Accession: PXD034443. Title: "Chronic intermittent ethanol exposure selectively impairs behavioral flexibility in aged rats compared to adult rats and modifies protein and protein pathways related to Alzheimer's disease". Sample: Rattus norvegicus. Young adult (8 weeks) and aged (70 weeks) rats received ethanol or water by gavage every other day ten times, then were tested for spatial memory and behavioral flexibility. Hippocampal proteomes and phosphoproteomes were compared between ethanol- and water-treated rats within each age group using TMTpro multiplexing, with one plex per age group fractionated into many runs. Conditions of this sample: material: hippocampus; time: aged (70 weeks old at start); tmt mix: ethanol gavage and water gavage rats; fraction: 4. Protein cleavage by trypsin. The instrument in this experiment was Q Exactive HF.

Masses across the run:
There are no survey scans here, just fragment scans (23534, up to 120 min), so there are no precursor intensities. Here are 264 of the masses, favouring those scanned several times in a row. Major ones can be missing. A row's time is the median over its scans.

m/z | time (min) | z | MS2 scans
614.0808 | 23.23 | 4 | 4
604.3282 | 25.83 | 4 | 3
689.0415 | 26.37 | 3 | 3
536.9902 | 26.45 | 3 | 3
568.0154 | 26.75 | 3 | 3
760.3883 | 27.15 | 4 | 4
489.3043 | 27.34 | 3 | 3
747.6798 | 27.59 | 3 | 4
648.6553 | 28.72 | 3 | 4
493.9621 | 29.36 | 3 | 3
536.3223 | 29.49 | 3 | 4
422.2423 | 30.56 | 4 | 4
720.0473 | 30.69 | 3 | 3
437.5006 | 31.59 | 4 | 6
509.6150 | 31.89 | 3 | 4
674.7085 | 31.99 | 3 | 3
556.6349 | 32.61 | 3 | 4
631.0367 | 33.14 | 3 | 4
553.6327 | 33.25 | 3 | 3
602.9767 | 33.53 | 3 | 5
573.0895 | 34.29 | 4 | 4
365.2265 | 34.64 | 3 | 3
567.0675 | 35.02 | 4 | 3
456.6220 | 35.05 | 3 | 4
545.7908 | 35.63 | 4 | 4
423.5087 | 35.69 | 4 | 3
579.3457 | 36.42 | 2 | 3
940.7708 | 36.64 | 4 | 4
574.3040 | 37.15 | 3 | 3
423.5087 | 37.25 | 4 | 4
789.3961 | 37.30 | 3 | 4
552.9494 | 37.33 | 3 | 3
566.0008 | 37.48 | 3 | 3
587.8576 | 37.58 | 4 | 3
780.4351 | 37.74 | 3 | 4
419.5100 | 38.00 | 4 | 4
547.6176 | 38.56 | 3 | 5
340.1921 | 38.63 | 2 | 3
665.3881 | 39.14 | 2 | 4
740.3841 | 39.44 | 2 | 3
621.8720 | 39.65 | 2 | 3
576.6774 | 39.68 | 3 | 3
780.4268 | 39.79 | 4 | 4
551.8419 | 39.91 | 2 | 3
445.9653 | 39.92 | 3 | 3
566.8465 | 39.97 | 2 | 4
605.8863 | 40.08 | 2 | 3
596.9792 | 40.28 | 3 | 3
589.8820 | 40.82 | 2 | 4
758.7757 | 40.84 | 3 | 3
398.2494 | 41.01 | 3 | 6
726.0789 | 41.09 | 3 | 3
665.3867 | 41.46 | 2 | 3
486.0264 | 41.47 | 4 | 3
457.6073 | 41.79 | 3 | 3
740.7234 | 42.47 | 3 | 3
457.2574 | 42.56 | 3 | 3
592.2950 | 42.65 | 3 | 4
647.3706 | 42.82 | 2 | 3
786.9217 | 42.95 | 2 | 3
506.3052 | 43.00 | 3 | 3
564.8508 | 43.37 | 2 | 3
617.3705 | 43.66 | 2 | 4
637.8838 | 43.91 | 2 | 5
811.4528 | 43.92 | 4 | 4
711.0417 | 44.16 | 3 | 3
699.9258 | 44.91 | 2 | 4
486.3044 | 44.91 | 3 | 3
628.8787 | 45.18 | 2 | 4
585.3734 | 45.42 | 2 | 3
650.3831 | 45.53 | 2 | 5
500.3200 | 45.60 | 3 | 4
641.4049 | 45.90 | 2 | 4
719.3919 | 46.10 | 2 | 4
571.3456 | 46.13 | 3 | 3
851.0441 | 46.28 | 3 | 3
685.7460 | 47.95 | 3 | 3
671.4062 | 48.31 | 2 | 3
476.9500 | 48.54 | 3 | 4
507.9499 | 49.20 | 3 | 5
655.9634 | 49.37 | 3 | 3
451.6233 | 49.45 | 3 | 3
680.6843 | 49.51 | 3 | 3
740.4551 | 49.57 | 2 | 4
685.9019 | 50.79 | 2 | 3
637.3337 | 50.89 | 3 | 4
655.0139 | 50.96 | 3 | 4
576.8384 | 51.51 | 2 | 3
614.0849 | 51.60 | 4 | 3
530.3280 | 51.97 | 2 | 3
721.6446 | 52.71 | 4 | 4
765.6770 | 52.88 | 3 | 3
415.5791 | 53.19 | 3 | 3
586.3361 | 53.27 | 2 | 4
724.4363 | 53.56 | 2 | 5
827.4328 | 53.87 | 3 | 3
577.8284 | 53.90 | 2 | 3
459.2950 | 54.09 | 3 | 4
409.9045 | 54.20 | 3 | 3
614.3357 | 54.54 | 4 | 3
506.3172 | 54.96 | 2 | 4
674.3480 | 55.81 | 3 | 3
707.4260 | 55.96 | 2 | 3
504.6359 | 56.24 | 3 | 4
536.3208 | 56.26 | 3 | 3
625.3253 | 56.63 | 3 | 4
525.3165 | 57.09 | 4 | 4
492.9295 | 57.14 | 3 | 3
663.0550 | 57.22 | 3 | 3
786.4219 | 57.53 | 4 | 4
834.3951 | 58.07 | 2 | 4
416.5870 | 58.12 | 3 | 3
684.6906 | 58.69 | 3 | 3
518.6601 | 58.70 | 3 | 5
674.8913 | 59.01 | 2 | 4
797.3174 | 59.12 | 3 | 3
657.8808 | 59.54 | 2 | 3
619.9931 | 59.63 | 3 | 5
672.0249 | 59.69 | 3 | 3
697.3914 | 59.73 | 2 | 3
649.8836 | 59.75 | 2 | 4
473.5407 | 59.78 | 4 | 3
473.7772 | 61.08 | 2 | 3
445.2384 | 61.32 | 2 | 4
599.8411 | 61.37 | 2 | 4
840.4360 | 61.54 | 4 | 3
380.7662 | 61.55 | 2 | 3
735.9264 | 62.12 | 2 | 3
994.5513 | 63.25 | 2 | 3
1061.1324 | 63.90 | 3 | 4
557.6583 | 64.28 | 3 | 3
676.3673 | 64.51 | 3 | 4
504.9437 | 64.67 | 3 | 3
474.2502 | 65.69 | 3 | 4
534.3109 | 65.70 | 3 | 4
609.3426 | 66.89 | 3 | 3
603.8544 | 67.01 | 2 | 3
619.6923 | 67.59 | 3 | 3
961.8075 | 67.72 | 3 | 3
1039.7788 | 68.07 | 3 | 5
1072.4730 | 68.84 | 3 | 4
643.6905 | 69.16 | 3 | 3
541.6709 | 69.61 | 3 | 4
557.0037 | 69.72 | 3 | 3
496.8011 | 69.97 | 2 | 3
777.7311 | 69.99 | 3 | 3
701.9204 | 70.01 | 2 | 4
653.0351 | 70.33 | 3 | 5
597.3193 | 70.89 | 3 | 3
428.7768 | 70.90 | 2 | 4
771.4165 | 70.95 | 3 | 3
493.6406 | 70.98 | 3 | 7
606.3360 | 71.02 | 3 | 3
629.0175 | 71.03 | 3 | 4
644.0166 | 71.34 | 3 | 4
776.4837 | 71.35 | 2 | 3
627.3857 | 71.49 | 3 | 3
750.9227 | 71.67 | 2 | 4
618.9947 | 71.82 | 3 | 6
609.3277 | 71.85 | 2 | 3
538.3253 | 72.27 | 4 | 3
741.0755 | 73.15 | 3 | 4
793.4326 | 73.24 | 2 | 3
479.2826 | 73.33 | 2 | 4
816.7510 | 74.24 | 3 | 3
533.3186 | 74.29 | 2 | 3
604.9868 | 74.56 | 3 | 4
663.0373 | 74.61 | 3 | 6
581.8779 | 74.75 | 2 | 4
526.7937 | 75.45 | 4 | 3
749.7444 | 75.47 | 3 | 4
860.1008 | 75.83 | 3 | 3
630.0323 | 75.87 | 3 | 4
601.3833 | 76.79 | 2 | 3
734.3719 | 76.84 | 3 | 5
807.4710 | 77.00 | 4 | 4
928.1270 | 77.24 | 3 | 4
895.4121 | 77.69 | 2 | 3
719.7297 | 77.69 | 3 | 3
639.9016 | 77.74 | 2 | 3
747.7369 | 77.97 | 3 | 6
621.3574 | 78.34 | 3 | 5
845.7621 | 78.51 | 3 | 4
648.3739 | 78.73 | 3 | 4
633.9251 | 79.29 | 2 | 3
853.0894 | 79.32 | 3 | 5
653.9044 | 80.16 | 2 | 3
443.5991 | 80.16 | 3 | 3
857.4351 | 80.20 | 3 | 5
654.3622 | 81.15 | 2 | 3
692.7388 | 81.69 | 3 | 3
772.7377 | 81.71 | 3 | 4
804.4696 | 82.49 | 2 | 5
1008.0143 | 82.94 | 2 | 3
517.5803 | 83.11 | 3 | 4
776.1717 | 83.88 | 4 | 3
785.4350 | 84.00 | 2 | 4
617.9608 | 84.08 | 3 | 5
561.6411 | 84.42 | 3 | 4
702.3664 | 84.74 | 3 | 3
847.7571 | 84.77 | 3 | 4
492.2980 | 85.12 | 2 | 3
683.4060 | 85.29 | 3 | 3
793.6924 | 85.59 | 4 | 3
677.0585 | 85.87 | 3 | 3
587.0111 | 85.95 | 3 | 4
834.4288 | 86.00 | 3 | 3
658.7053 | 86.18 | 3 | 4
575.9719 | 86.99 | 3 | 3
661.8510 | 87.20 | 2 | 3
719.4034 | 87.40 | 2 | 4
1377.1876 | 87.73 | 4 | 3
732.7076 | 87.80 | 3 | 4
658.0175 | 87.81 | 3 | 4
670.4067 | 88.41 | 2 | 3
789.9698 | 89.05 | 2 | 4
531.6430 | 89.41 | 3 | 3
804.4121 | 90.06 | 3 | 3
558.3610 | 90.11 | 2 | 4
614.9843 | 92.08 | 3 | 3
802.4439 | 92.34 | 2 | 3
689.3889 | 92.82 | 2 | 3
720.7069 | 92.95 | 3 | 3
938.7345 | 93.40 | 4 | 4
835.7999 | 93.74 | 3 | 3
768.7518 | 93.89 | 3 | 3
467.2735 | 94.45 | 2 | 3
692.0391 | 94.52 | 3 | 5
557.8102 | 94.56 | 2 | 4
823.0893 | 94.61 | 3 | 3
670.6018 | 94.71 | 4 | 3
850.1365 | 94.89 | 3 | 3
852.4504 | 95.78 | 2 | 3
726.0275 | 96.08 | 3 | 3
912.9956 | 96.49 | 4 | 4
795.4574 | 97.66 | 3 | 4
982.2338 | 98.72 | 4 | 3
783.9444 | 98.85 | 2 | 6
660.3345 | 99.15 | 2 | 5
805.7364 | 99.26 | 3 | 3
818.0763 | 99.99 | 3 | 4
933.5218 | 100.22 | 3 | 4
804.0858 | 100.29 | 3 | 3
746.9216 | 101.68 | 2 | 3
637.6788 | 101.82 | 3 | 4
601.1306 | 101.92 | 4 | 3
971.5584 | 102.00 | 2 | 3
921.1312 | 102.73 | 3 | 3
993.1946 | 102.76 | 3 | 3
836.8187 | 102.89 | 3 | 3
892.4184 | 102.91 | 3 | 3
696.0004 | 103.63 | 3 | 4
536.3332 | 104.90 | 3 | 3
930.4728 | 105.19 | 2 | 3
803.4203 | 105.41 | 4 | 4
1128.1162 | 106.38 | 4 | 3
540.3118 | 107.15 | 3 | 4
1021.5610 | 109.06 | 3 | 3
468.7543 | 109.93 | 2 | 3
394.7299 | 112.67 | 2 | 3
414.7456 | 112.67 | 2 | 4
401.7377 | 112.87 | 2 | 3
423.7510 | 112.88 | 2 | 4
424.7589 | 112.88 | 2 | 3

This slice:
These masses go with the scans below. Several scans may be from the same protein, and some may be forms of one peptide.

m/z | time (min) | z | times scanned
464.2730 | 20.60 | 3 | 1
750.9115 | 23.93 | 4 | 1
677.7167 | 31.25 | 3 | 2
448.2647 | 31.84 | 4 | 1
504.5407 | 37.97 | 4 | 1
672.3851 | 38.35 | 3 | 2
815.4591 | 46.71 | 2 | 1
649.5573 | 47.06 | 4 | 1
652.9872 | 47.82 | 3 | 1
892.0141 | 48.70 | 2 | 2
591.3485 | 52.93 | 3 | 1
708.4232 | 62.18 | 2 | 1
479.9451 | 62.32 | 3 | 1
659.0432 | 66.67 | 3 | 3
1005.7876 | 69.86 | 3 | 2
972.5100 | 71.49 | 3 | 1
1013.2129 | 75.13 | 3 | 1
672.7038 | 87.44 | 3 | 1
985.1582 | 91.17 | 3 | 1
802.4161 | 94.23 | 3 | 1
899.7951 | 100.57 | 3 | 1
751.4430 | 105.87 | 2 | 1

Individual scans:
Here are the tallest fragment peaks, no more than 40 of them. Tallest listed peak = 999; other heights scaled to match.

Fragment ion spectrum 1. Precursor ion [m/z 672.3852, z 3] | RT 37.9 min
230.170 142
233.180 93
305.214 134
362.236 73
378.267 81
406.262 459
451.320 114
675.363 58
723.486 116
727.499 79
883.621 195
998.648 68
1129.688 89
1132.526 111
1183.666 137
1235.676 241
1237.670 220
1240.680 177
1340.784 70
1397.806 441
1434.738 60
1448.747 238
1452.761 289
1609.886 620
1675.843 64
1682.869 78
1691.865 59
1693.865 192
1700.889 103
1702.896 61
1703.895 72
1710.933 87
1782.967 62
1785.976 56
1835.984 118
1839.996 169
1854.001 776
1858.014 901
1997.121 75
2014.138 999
What it could be:
1. (tmtpro)-TPN(deam)GPNMDK(tmtpro)K(tmtpro) [90%]
Fragment assignments: 1609.886: y9, 406.262: b1, 1397.806: y7, 883.621: y2, 305.214: cleaved tag, 451.320: y1, 1132.526: b8, 1129.688: y4, 378.267: a1, 1340.784: y6, 998.648: y3, 675.363: b4

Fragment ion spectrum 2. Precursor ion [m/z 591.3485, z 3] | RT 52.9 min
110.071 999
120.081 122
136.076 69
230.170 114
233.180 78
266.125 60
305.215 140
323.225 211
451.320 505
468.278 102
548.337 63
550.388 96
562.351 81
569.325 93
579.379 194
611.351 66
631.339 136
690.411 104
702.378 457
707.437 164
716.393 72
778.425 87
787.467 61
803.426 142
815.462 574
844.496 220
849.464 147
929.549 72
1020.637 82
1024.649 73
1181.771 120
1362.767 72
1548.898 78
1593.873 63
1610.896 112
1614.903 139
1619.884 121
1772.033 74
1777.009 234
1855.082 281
What it could be:
1. (tmtpro)-YYALLHQQK(tmtpro) [99%]
Fragment assignments: 110.071: immonium H, 815.462: b4, 451.320: y1, 702.378: b3, 844.496: y4, 579.379: y2, 707.437: y3, 305.215: cleaved tag, 631.339: b2, 690.411: y3-NH3, 468.278: b1, 562.351: y2-NH3, 1772.033: precursor, 136.076: immonium Y, 787.467: a4, 266.125: int(HQ)

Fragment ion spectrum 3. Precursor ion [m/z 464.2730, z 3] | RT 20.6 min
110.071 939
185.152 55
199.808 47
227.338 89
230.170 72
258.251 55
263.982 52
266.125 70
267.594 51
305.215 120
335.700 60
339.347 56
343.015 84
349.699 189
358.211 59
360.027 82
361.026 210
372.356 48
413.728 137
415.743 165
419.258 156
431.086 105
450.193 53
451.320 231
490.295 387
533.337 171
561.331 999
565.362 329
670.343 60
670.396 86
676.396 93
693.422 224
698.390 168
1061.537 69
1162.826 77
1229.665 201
What it could be:
1. (tmtpro)-NAAHQNK(tmtpro) [99%]
Fragment assignments: 561.331: b3, 110.071: immonium H, 490.295: b2, 565.362: y2, 451.320: y1, 693.422: y3, 349.699: b4 2+, 533.337: a3, 698.390: b4, 415.743: y4 2+, 419.258: b1, 413.728: b5 2+, 305.215: cleaved tag, 676.396: y3-NH3, 670.396: a4, 266.125: int(HQ)

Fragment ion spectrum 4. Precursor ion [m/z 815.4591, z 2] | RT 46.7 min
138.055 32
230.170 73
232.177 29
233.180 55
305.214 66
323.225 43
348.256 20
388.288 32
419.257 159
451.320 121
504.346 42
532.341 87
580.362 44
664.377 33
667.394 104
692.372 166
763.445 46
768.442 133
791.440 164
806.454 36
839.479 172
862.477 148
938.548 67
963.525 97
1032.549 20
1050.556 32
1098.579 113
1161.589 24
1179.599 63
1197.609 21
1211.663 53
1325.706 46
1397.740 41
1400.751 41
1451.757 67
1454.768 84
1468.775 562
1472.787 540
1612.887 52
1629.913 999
What it could be:
1. (tmtpro)-NIC(cam)VATSEK(tmtpro) [99%]
Fragment assignments: 1629.913: precursor, 839.479: y5, 692.372: b3, 791.440: b4, 419.257: b1, 862.477: b5, 768.442: y4, 451.320: y1, 1098.579: y7, 667.394: y3, 963.525: b6, 532.341: b2, 938.548: y6, 305.214: cleaved tag, 1179.599: b8, 1211.663: y8, 763.445: a4, 580.362: y2, 504.346: a2, 806.454: precursor-H2O 2+, 664.377: a3, 1050.556: b7, 1161.589: b8-H2O, 1032.549: b7-H2O

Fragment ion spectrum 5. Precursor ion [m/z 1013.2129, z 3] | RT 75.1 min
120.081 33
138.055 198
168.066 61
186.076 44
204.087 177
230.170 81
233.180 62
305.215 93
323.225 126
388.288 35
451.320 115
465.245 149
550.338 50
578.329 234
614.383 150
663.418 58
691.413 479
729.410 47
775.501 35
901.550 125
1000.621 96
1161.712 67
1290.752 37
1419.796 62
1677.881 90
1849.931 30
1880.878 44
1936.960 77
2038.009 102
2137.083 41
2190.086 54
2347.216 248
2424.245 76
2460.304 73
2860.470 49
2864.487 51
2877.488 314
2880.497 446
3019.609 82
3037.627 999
What it could be:
1. (tmtpro)-C(cam)ILPLVTSGDEEEEK(tmtpro)DYK(tmtpro) [99%]
Fragment assignments: 3037.627: precursor, 691.413: b3, 2347.216: y15, 578.329: b2, 614.383: y2, 465.245: b1, 901.550: b5, 451.320: y1, 2038.009: y12, 1000.621: b6, 305.215: cleaved tag, 1677.881: y8, 1936.960: y11, 2424.245: b16, 2460.304: y16, 1161.712: y4, 1419.796: y6, 663.418: a3, 550.338: a2, 729.410: y3, 2137.083: y13, 1290.752: y5, 1849.931: y10

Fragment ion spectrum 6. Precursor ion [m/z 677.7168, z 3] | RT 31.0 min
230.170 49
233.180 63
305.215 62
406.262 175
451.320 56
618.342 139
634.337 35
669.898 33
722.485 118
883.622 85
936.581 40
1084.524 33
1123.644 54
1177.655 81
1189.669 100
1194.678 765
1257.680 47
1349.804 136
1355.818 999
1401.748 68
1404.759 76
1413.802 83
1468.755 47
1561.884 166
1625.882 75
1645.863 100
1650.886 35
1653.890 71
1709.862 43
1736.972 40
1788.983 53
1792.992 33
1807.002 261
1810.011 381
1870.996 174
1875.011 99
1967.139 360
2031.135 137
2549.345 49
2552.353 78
Against scan 1, this peptide measures about 15.99 Da heavier. Recurring here: scan 1's b1, y1 and y2. Moved by the same mass: scan 1's y7 to 1413.802, y9 to 1625.882.
What it could be:
1. (tmtpro)-TPN(deam)GPNM(ox)DK(tmtpro)K(tmtpro) [55%]
Fragment assignments: 406.262: b1, 1561.884: y9-CH4SO, 618.342: b3, 2031.135: precursor, 1349.804: y7-CH4SO, 883.622: y2, 1413.802: y7, 1625.882: y9, 305.215: cleaved tag, 451.320: y1, 1084.524: b8-CH4SO

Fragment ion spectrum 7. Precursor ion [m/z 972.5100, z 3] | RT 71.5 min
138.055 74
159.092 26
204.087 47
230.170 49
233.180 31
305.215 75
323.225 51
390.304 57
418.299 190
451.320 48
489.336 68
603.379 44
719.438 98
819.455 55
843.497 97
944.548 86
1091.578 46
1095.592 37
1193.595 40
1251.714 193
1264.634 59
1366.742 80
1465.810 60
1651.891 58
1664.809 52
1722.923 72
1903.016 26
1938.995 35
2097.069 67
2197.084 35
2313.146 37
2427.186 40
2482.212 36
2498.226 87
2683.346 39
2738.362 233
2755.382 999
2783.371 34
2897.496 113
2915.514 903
What it could be:
1. (tmtpro)-LANSEGTSEAWVDQFTRPGNK(tmtpro) [99%]
Fragment assignments: 2915.514: precursor, 1251.714: y8, 418.299: b1, 719.438: y4, 2498.226: y20, 1366.742: y9, 305.215: cleaved tag, 1722.923: y12, 489.336: b2, 2097.069: y16, 1465.810: y10, 1264.634: b10, 1651.891: y11, 390.304: a1, 819.455: b5, 1664.809: b13, 451.320: y1, 603.379: b3, 2427.186: y19, 1193.595: b9, 2313.146: y18, 2197.084: b17, 1938.995: y14, 159.092: immonium W

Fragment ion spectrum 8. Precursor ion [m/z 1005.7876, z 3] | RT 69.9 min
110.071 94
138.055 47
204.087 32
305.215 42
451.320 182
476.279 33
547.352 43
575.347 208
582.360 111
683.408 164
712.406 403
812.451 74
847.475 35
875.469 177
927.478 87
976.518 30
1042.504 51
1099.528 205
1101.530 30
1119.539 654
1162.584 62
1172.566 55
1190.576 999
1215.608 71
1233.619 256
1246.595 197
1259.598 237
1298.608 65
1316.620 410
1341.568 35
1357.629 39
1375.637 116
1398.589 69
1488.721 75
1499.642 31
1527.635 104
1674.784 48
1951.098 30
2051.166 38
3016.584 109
What it could be:
1. (tmtpro)-GGGVHYEDAC(triox)GELEFGDDETMK(tmtpro) [90%]
Fragment assignments: 1190.576: b9, 1119.539: b8, 712.406: b5, 575.347: b4, 1099.528: y7, 1246.595: y8, 451.320: y1, 875.469: b6, 683.408: y3, 1375.637: y9, 582.360: y2, 1527.635: b12, 110.071: immonium H, 927.478: y5, 1488.721: y10, 812.451: y4, 1398.589: b11, 1162.584: a9, 1172.566: b9-H2O, 1042.504: y6, 1674.784: y12, 547.352: a4, 305.215: cleaved tag, 1357.629: y9-H2O, 1341.568: b10, 847.475: a6, 476.279: b3, 1499.642: a12, 1101.530: b8-H2O

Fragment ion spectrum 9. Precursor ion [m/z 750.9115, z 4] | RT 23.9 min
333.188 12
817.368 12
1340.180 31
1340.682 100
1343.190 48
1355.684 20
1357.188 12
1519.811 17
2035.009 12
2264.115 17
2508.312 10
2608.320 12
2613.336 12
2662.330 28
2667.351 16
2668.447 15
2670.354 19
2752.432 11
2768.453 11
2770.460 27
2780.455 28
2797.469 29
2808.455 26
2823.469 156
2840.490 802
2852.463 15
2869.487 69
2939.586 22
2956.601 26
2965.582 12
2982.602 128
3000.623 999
What it could be:
1. (tmtpro)-K(tmtpro)TQSNNAENK(tmtpro)RPEEETGR [90%]
Fragment assignments: 3000.623: precursor, 1519.811: y10, 2264.115: y17, 2668.447: b15, 817.368: y7, 2035.009: y15, 333.188: y3

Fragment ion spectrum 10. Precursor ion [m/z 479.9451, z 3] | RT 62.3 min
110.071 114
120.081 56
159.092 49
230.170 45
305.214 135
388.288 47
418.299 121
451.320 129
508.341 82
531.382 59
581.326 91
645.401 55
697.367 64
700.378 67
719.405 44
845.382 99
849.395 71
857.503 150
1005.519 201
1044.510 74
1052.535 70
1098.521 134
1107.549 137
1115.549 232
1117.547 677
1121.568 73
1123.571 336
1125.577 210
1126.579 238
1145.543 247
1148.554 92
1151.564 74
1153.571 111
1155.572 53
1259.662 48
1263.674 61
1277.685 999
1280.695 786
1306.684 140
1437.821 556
What it could be: unknown

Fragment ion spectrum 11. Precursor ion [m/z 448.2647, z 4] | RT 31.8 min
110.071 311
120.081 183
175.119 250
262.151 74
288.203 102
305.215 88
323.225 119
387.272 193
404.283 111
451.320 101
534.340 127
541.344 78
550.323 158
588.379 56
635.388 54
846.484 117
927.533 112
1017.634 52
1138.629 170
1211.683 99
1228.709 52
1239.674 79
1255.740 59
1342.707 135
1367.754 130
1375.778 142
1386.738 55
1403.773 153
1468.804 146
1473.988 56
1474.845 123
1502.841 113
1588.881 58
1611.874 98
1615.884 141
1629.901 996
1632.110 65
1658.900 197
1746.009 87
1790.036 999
What it could be:
1. (tmtpro)-TERPRPNTFVIR [99%]
Fragment assignments: 1790.036: precursor, 175.119: y1, 387.272: y3, 120.081: immonium F, 1138.629: b7-NH3, 550.323: y9 2+, 1403.773: b9, 1375.778: a9, 1367.754: y11-NH3, 534.340: y4, 1474.845: a10, 846.484: y7, 1502.841: b10, 927.533: b5-NH3, 288.203: y2, 305.215: cleaved tag, 1239.674: b8-NH3, 1255.740: y10, 1386.738: b9-NH3, 635.388: y5

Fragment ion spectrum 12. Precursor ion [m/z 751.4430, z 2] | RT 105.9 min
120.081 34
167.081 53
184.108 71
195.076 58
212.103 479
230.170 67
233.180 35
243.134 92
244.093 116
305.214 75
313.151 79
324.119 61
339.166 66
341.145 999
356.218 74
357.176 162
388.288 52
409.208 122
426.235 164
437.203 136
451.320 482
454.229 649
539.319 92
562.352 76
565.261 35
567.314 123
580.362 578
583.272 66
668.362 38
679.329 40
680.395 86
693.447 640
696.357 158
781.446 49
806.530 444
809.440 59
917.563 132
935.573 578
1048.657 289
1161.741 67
What it could be:
1. (tmtpro)-DEFIIEK(tmtpro) [30%]
2. (tmtpro)-DFEIIEK(tmtpro) [25%]
The order of two neighbouring residues is in doubt.
Fragment assignments (first sequence): 693.447: y3, 580.362: y2, 451.320: y1, 806.530: y4, 696.357: b3, 243.134: int(IE), 562.352: y2-H2O, 305.214: cleaved tag, 356.218: int(IIE), 809.440: b4, 781.446: a4, 668.362: a3, 120.081: immonium F

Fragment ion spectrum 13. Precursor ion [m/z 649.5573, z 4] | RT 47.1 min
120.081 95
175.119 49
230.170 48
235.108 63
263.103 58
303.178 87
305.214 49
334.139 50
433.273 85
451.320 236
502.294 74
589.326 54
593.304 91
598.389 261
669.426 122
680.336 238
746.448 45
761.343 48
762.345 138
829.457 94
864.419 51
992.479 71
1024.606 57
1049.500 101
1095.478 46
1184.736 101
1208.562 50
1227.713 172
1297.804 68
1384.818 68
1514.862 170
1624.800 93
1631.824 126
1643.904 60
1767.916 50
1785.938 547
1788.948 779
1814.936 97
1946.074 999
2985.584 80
What it could be:
1. (tmtpro)-QC(cam)SPSQGPC(cam)C(cam)TAQC(cam)AFK(tmtpro) [99%]
Fragment assignments: 598.389: y2, 680.336: b3, 451.320: y1, 669.426: y3, 1049.500: b7, 120.081: immonium F, 829.457: y4, 593.304: b2, 433.273: b1, 992.479: b6, 864.419: b5, 305.214: cleaved tag

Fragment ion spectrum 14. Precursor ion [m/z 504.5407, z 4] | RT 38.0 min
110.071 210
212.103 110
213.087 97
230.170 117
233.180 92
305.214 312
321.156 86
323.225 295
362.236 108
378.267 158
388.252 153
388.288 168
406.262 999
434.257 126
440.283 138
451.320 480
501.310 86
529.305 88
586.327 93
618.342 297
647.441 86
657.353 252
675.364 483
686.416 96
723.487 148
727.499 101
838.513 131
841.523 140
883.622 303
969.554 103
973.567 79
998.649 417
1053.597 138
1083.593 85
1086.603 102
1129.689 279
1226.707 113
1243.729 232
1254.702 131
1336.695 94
The same neutral mass as scan 1, at another charge and at about the same time. The peaks in common include scan 1's b1, b4, y1, y2, y3 and y4.
What it could be:
1. (tmtpro)-TPN(deam)GPNMDK(tmtpro)K(tmtpro) [95%]
Fragment assignments: 406.262: b1, 675.364: b4, 451.320: y1, 998.649: y3, 305.214: cleaved tag, 883.622: y2, 618.342: b3, 1129.689: y4, 657.353: b4-H2O, 1243.729: y5, 378.267: a1, 1226.707: y5-NH3, 212.103: int(PN), 213.087: int(PN(deam))

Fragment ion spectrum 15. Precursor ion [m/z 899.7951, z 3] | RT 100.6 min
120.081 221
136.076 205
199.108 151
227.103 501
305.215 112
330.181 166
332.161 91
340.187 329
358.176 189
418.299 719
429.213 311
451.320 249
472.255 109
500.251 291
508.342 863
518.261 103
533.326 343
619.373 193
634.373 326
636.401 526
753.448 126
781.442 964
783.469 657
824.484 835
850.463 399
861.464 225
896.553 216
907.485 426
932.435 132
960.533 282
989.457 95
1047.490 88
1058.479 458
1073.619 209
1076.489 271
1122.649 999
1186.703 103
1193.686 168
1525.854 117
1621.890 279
What it could be:
1. (tmtpro)-LDTFC(triox)GSPPYAAPELFQGK(tmtpro) [90%]
Fragment assignments: 1122.649: y7, 781.442: b4, 508.342: y2, 418.299: b1, 783.469: y4, 636.401: y3, 227.103: int(PE), 1058.479: b7-H2O, 533.326: b2, 340.187: int(PEL), 634.373: b3, 429.213: int(PPYA), 500.251: int(PPYAA), 1621.890: y12, 1076.489: b7, 451.320: y1, 120.081: immonium F, 896.553: y5, 136.076: immonium Y, 619.373: y3-NH3, 358.176: int(PPY), 1193.686: y8, 199.108: int(PE-CO), 932.435: b5, 753.448: a4, 305.215: cleaved tag, 518.261: int(ELFQ), 989.457: b6, 332.161: int(PYA)

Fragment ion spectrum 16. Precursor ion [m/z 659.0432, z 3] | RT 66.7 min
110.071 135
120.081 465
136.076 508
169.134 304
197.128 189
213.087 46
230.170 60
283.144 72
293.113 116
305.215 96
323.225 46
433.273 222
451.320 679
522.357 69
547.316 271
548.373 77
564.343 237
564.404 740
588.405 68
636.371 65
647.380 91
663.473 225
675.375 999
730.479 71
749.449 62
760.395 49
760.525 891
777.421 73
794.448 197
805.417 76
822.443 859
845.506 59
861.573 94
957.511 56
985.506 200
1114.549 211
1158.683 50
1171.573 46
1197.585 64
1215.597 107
What it could be:
1. (tmtpro)-QNQFYETPVIK(tmtpro) [99%]
Fragment assignments: 675.375: b3, 760.525: y4, 822.443: b4, 564.404: y2, 451.320: y1, 136.076: immonium Y, 120.081: immonium F, 169.134: int(PV-CO), 547.316: b2, 663.473: y3, 433.273: b1, 1114.549: b6, 985.506: b5, 794.448: a4, 197.128: int(PV), 293.113: int(YE), 1215.597: b7, 305.215: cleaved tag, 861.573: y5, 647.380: a3, 805.417: b4-NH3, 1197.585: b7-H2O, 957.511: a5

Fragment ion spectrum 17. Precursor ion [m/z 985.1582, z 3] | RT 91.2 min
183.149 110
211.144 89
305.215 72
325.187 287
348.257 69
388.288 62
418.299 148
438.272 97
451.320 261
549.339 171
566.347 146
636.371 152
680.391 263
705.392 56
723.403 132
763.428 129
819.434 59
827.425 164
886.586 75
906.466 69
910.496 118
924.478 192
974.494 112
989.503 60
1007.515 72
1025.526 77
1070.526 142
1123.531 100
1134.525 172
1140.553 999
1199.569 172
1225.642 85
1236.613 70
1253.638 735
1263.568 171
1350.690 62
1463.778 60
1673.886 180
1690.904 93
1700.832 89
What it could be:
1. (tmtpro)-LMSSNSTDLPLNIEC(cam)FM(ox)NDK(tmtpro) [99%]
Fragment assignments: 1140.553: b8, 1253.638: b9, 325.187: int(PLN), 680.391: y3, 451.320: y1, 924.478: b6, 1673.886: b13-NH3, 1134.525: y6, 1199.569: y7-CH4SO, 1263.568: y7, 549.339: b2, 827.425: y4, 636.371: b3, 418.299: b1, 566.347: y2, 1070.526: y6-CH4SO, 723.403: b4, 763.428: y4-CH4SO, 910.496: y5-CH4SO, 974.494: y5, 183.149: int(LP-CO), 1123.531: b8-NH3, 438.272: int(LPLN), 1690.904: b13, 211.144: int(LP), 1700.832: y11, 1225.642: a9, 1025.526: b7, 1007.515: b7-H2O, 305.215: cleaved tag, 1236.613: b9-NH3, 906.466: b6-H2O, 1350.690: b10, 1463.778: b11, 819.434: b5-H2O, 705.392: b4-H2O

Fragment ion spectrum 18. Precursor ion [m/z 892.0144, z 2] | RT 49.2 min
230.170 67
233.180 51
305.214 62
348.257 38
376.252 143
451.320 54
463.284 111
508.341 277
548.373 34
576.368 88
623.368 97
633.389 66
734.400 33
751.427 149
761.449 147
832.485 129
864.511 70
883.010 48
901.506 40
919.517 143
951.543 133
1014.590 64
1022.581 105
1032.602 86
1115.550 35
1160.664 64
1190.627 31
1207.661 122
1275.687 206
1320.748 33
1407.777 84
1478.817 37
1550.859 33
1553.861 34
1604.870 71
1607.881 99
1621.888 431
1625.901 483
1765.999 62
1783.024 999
What it could be:
1. (tmtpro)-ASLGQASIQN(deam)GK(tmtpro) [99%]
Fragment assignments: 1783.024: precursor, 508.341: y2, 1275.687: b10, 751.427: y4, 761.449: b5, 376.252: b1, 919.517: b7, 951.543: y6, 832.485: b6, 1207.661: y9, 463.284: b2, 1022.581: y7, 623.368: y3, 576.368: b3, 1032.602: b8, 1407.777: y11, 864.511: y5, 633.389: b4, 1160.664: b9, 1014.590: b8-H2O, 305.214: cleaved tag, 451.320: y1, 883.010: precursor-H2O 2+, 901.506: b7-H2O, 348.257: a1, 548.373: a3, 734.400: y4-NH3, 1320.748: y10, 1190.627: y9-NH3

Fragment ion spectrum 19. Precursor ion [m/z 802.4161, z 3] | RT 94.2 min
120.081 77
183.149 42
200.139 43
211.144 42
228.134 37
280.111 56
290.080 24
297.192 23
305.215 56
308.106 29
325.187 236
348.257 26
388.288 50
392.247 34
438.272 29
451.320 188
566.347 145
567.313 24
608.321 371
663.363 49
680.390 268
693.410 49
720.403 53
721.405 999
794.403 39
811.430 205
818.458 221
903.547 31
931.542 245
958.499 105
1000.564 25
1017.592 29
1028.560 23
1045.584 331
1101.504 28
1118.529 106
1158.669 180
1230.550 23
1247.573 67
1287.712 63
Relative to scan 17, this peptide measures about 548.23 Da lighter. Recurring here: scan 17's y1, y2 and y3.
What it could be:
1. (tmtpro)-STDLPLNIEC(cam)FMNDK(tmtpro) [99%]
Fragment assignments: 721.405: b4, 608.321: b3, 1045.584: b7, 680.390: y3, 931.542: b6, 325.187: int(PLN), 818.458: b5, 811.430: y4, 451.320: y1, 1158.669: b8, 566.347: y2, 1118.529: y6, 958.499: y5, 120.081: immonium F, 1247.573: y7, 1287.712: b9, 305.215: cleaved tag, 280.111: int(C(cam)F-CO), 663.363: y3-NH3, 693.410: a4, 200.139: int(LN-CO), 183.149: int(LP-CO), 211.144: int(LP), 228.134: int(LN), 392.247: b1, 903.547: a6, 438.272: int(LPLN), 1017.592: a7, 308.106: int(C(cam)F), 1101.504: y6-NH3, 567.313: int(PLNIE), 290.080: int(EC(cam)), 1230.550: y7-NH3, 1028.560: b7-NH3

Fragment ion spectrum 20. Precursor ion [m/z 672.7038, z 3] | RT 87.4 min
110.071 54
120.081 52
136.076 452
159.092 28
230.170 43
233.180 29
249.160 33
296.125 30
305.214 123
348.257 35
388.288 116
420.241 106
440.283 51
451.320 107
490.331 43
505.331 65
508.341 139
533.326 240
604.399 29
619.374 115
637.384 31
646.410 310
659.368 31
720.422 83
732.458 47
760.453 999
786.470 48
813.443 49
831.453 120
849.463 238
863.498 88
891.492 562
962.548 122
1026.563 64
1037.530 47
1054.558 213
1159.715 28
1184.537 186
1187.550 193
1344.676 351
What it could be:
1. (tmtpro)-DLLNMYIET(-h2o)EGK(tmtpro) [80%]
Fragment assignments: 760.453: b4, 891.492: b5, 136.076: immonium Y, 646.410: b3, 533.326: b2, 849.463: y5, 1054.558: b6, 508.341: y2, 305.214: cleaved tag, 962.548: y6, 831.453: y5-H2O, 619.374: y3-H2O, 451.320: y1, 420.241: b1, 863.498: a5, 720.422: y4, 505.331: a2, 1026.563: a6, 1037.530: b6-NH3, 732.458: a4, 490.331: y2-H2O, 637.384: y3

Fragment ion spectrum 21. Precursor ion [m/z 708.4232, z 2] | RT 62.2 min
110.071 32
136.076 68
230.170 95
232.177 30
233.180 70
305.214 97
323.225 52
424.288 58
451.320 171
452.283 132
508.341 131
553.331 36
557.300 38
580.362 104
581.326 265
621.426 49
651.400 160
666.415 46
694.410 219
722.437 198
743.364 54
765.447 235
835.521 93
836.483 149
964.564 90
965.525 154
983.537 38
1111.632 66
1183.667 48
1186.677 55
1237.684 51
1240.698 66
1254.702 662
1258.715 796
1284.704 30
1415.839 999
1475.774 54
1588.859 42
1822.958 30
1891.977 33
What it could be:
1. (tmtpro)-FEIAAEK(tmtpro) [99%]
Fragment assignments: 1415.839: precursor, 581.326: b2, 765.447: b4, 694.410: b3, 722.437: y4, 451.320: y1, 651.400: y3, 965.525: b6, 836.483: b5, 452.283: b1, 580.362: y2, 305.214: cleaved tag, 835.521: y5, 964.564: y6, 424.288: a1, 666.415: a3, 553.331: a2

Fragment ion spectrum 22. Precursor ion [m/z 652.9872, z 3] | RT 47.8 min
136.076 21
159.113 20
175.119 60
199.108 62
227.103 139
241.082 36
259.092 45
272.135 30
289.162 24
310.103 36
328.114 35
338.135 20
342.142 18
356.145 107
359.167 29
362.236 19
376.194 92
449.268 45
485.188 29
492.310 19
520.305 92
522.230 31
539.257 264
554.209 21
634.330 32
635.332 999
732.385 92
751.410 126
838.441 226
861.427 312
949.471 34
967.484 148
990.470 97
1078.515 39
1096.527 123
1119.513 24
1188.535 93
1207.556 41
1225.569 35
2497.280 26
What it could be:
1. (tmtpro)-GSADPEEESVLYSNR [99%]
Fragment assignments: 635.332: b4, 861.427: b6, 539.257: y4, 838.441: y7, 967.484: y8, 227.103: int(PE), 751.410: y6, 1096.527: y9, 356.145: int(PEE), 990.470: b7, 1188.535: b9-H2O, 520.305: b3, 732.385: b5, 376.194: y3, 199.108: int(PE-CO), 175.119: y1, 259.092: int(EE), 449.268: b2, 1207.556: y10-H2O, 1078.515: y9-H2O, 241.082: int(EE-H2O), 1225.569: y10, 949.471: y8-H2O, 634.330: y5-H2O, 522.230: y4-NH3, 272.135: y2-NH3, 359.167: y3-NH3, 485.188: int(PEEE), 289.162: y2, 1119.513: b8, 136.076: immonium Y, 338.135: int(PEE-H2O), 362.236: b1, 492.310: a3

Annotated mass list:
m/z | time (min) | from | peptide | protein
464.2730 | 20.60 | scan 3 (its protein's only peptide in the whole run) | (tmtpro)-NAAHQNK(tmtpro) | Hdac6 (rests on one peptide)
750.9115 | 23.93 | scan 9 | (tmtpro)-K(tmtpro)TQSNNAENK(tmtpro)RPEEETGR | Mark2
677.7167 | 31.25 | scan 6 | (tmtpro)-TPN(deam)GPNM(ox)DK(tmtpro)K(tmtpro) (uncertain) | Hsph1, if the peptide is right
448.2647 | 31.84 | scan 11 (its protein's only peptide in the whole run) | (tmtpro)-TERPRPNTFVIR | Akt2 (rests on one peptide)
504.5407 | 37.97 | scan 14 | (tmtpro)-TPN(deam)GPNMDK(tmtpro)K(tmtpro) | Hsph1
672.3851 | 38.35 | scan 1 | (tmtpro)-TPN(deam)GPNMDK(tmtpro)K(tmtpro) | Hsph1
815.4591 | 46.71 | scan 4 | (tmtpro)-NIC(cam)VATSEK(tmtpro) | Grm2
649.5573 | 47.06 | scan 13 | (tmtpro)-QC(cam)SPSQGPC(cam)C(cam)TAQC(cam)AFK(tmtpro) | Adam10
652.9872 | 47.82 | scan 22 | (tmtpro)-GSADPEEESVLYSNR | Tomm34
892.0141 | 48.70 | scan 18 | (tmtpro)-ASLGQASIQN(deam)GK(tmtpro) | Mark2
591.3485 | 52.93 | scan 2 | (tmtpro)-YYALLHQQK(tmtpro) | Slc8a2
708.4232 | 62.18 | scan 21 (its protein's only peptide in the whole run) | (tmtpro)-FEIAAEK(tmtpro) | Phyhipl (rests on one peptide)
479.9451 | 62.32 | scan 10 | unknown | -
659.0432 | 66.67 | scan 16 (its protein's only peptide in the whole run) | (tmtpro)-QNQFYETPVIK(tmtpro) | Hnrnpul1 (rests on one peptide)
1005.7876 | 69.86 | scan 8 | (tmtpro)-GGGVHYEDAC(triox)GELEFGDDETMK(tmtpro) | Slc8a2
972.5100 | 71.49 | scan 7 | (tmtpro)-LANSEGTSEAWVDQFTRPGNK(tmtpro) | Pex5
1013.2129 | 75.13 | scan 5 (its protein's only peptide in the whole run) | (tmtpro)-C(cam)ILPLVTSGDEEEEK(tmtpro)DYK(tmtpro) | Erlec1 (rests on one peptide)
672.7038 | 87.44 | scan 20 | (tmtpro)-DLLNMYIET(-h2o)EGK(tmtpro) (uncertain) | Hsph1, if the peptide is right
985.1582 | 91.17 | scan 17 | (tmtpro)-LMSSNSTDLPLNIEC(cam)FM(ox)NDK(tmtpro) | Hsph1
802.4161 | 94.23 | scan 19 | (tmtpro)-STDLPLNIEC(cam)FMNDK(tmtpro) | Hsph1
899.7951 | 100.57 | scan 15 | (tmtpro)-LDTFC(triox)GSPPYAAPELFQGK(tmtpro) | Mark2 (or a close relative)
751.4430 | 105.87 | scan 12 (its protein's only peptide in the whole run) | (tmtpro)-DEFIIEK(tmtpro) (only a guess) | Deup1, if the peptide is right (rests on one peptide)

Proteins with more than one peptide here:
- Scans 1, 14, 17 and 19: 3 peptides of Heat shock protein 105 kDa (Hsph1, Q66HA8). These scans cover residues 276-295 and 816-825 of its 858 residues. Scans 6 and 20 may belong here too.
- Scans 2 and 8: 2 peptides of Sodium/calcium exchanger 2 (Slc8a2, P48768). These scans cover residues 340-348 and 568-589 of its 921 residues.
- Scans 9, 15 and 18: 3 peptides of Serine/threonine-protein kinase MARK2 (Mark2, O08679). These scans cover residues 206-224, 425-442 and 489-500 of its 722 residues. 1 of the peptides could also come from a close relative.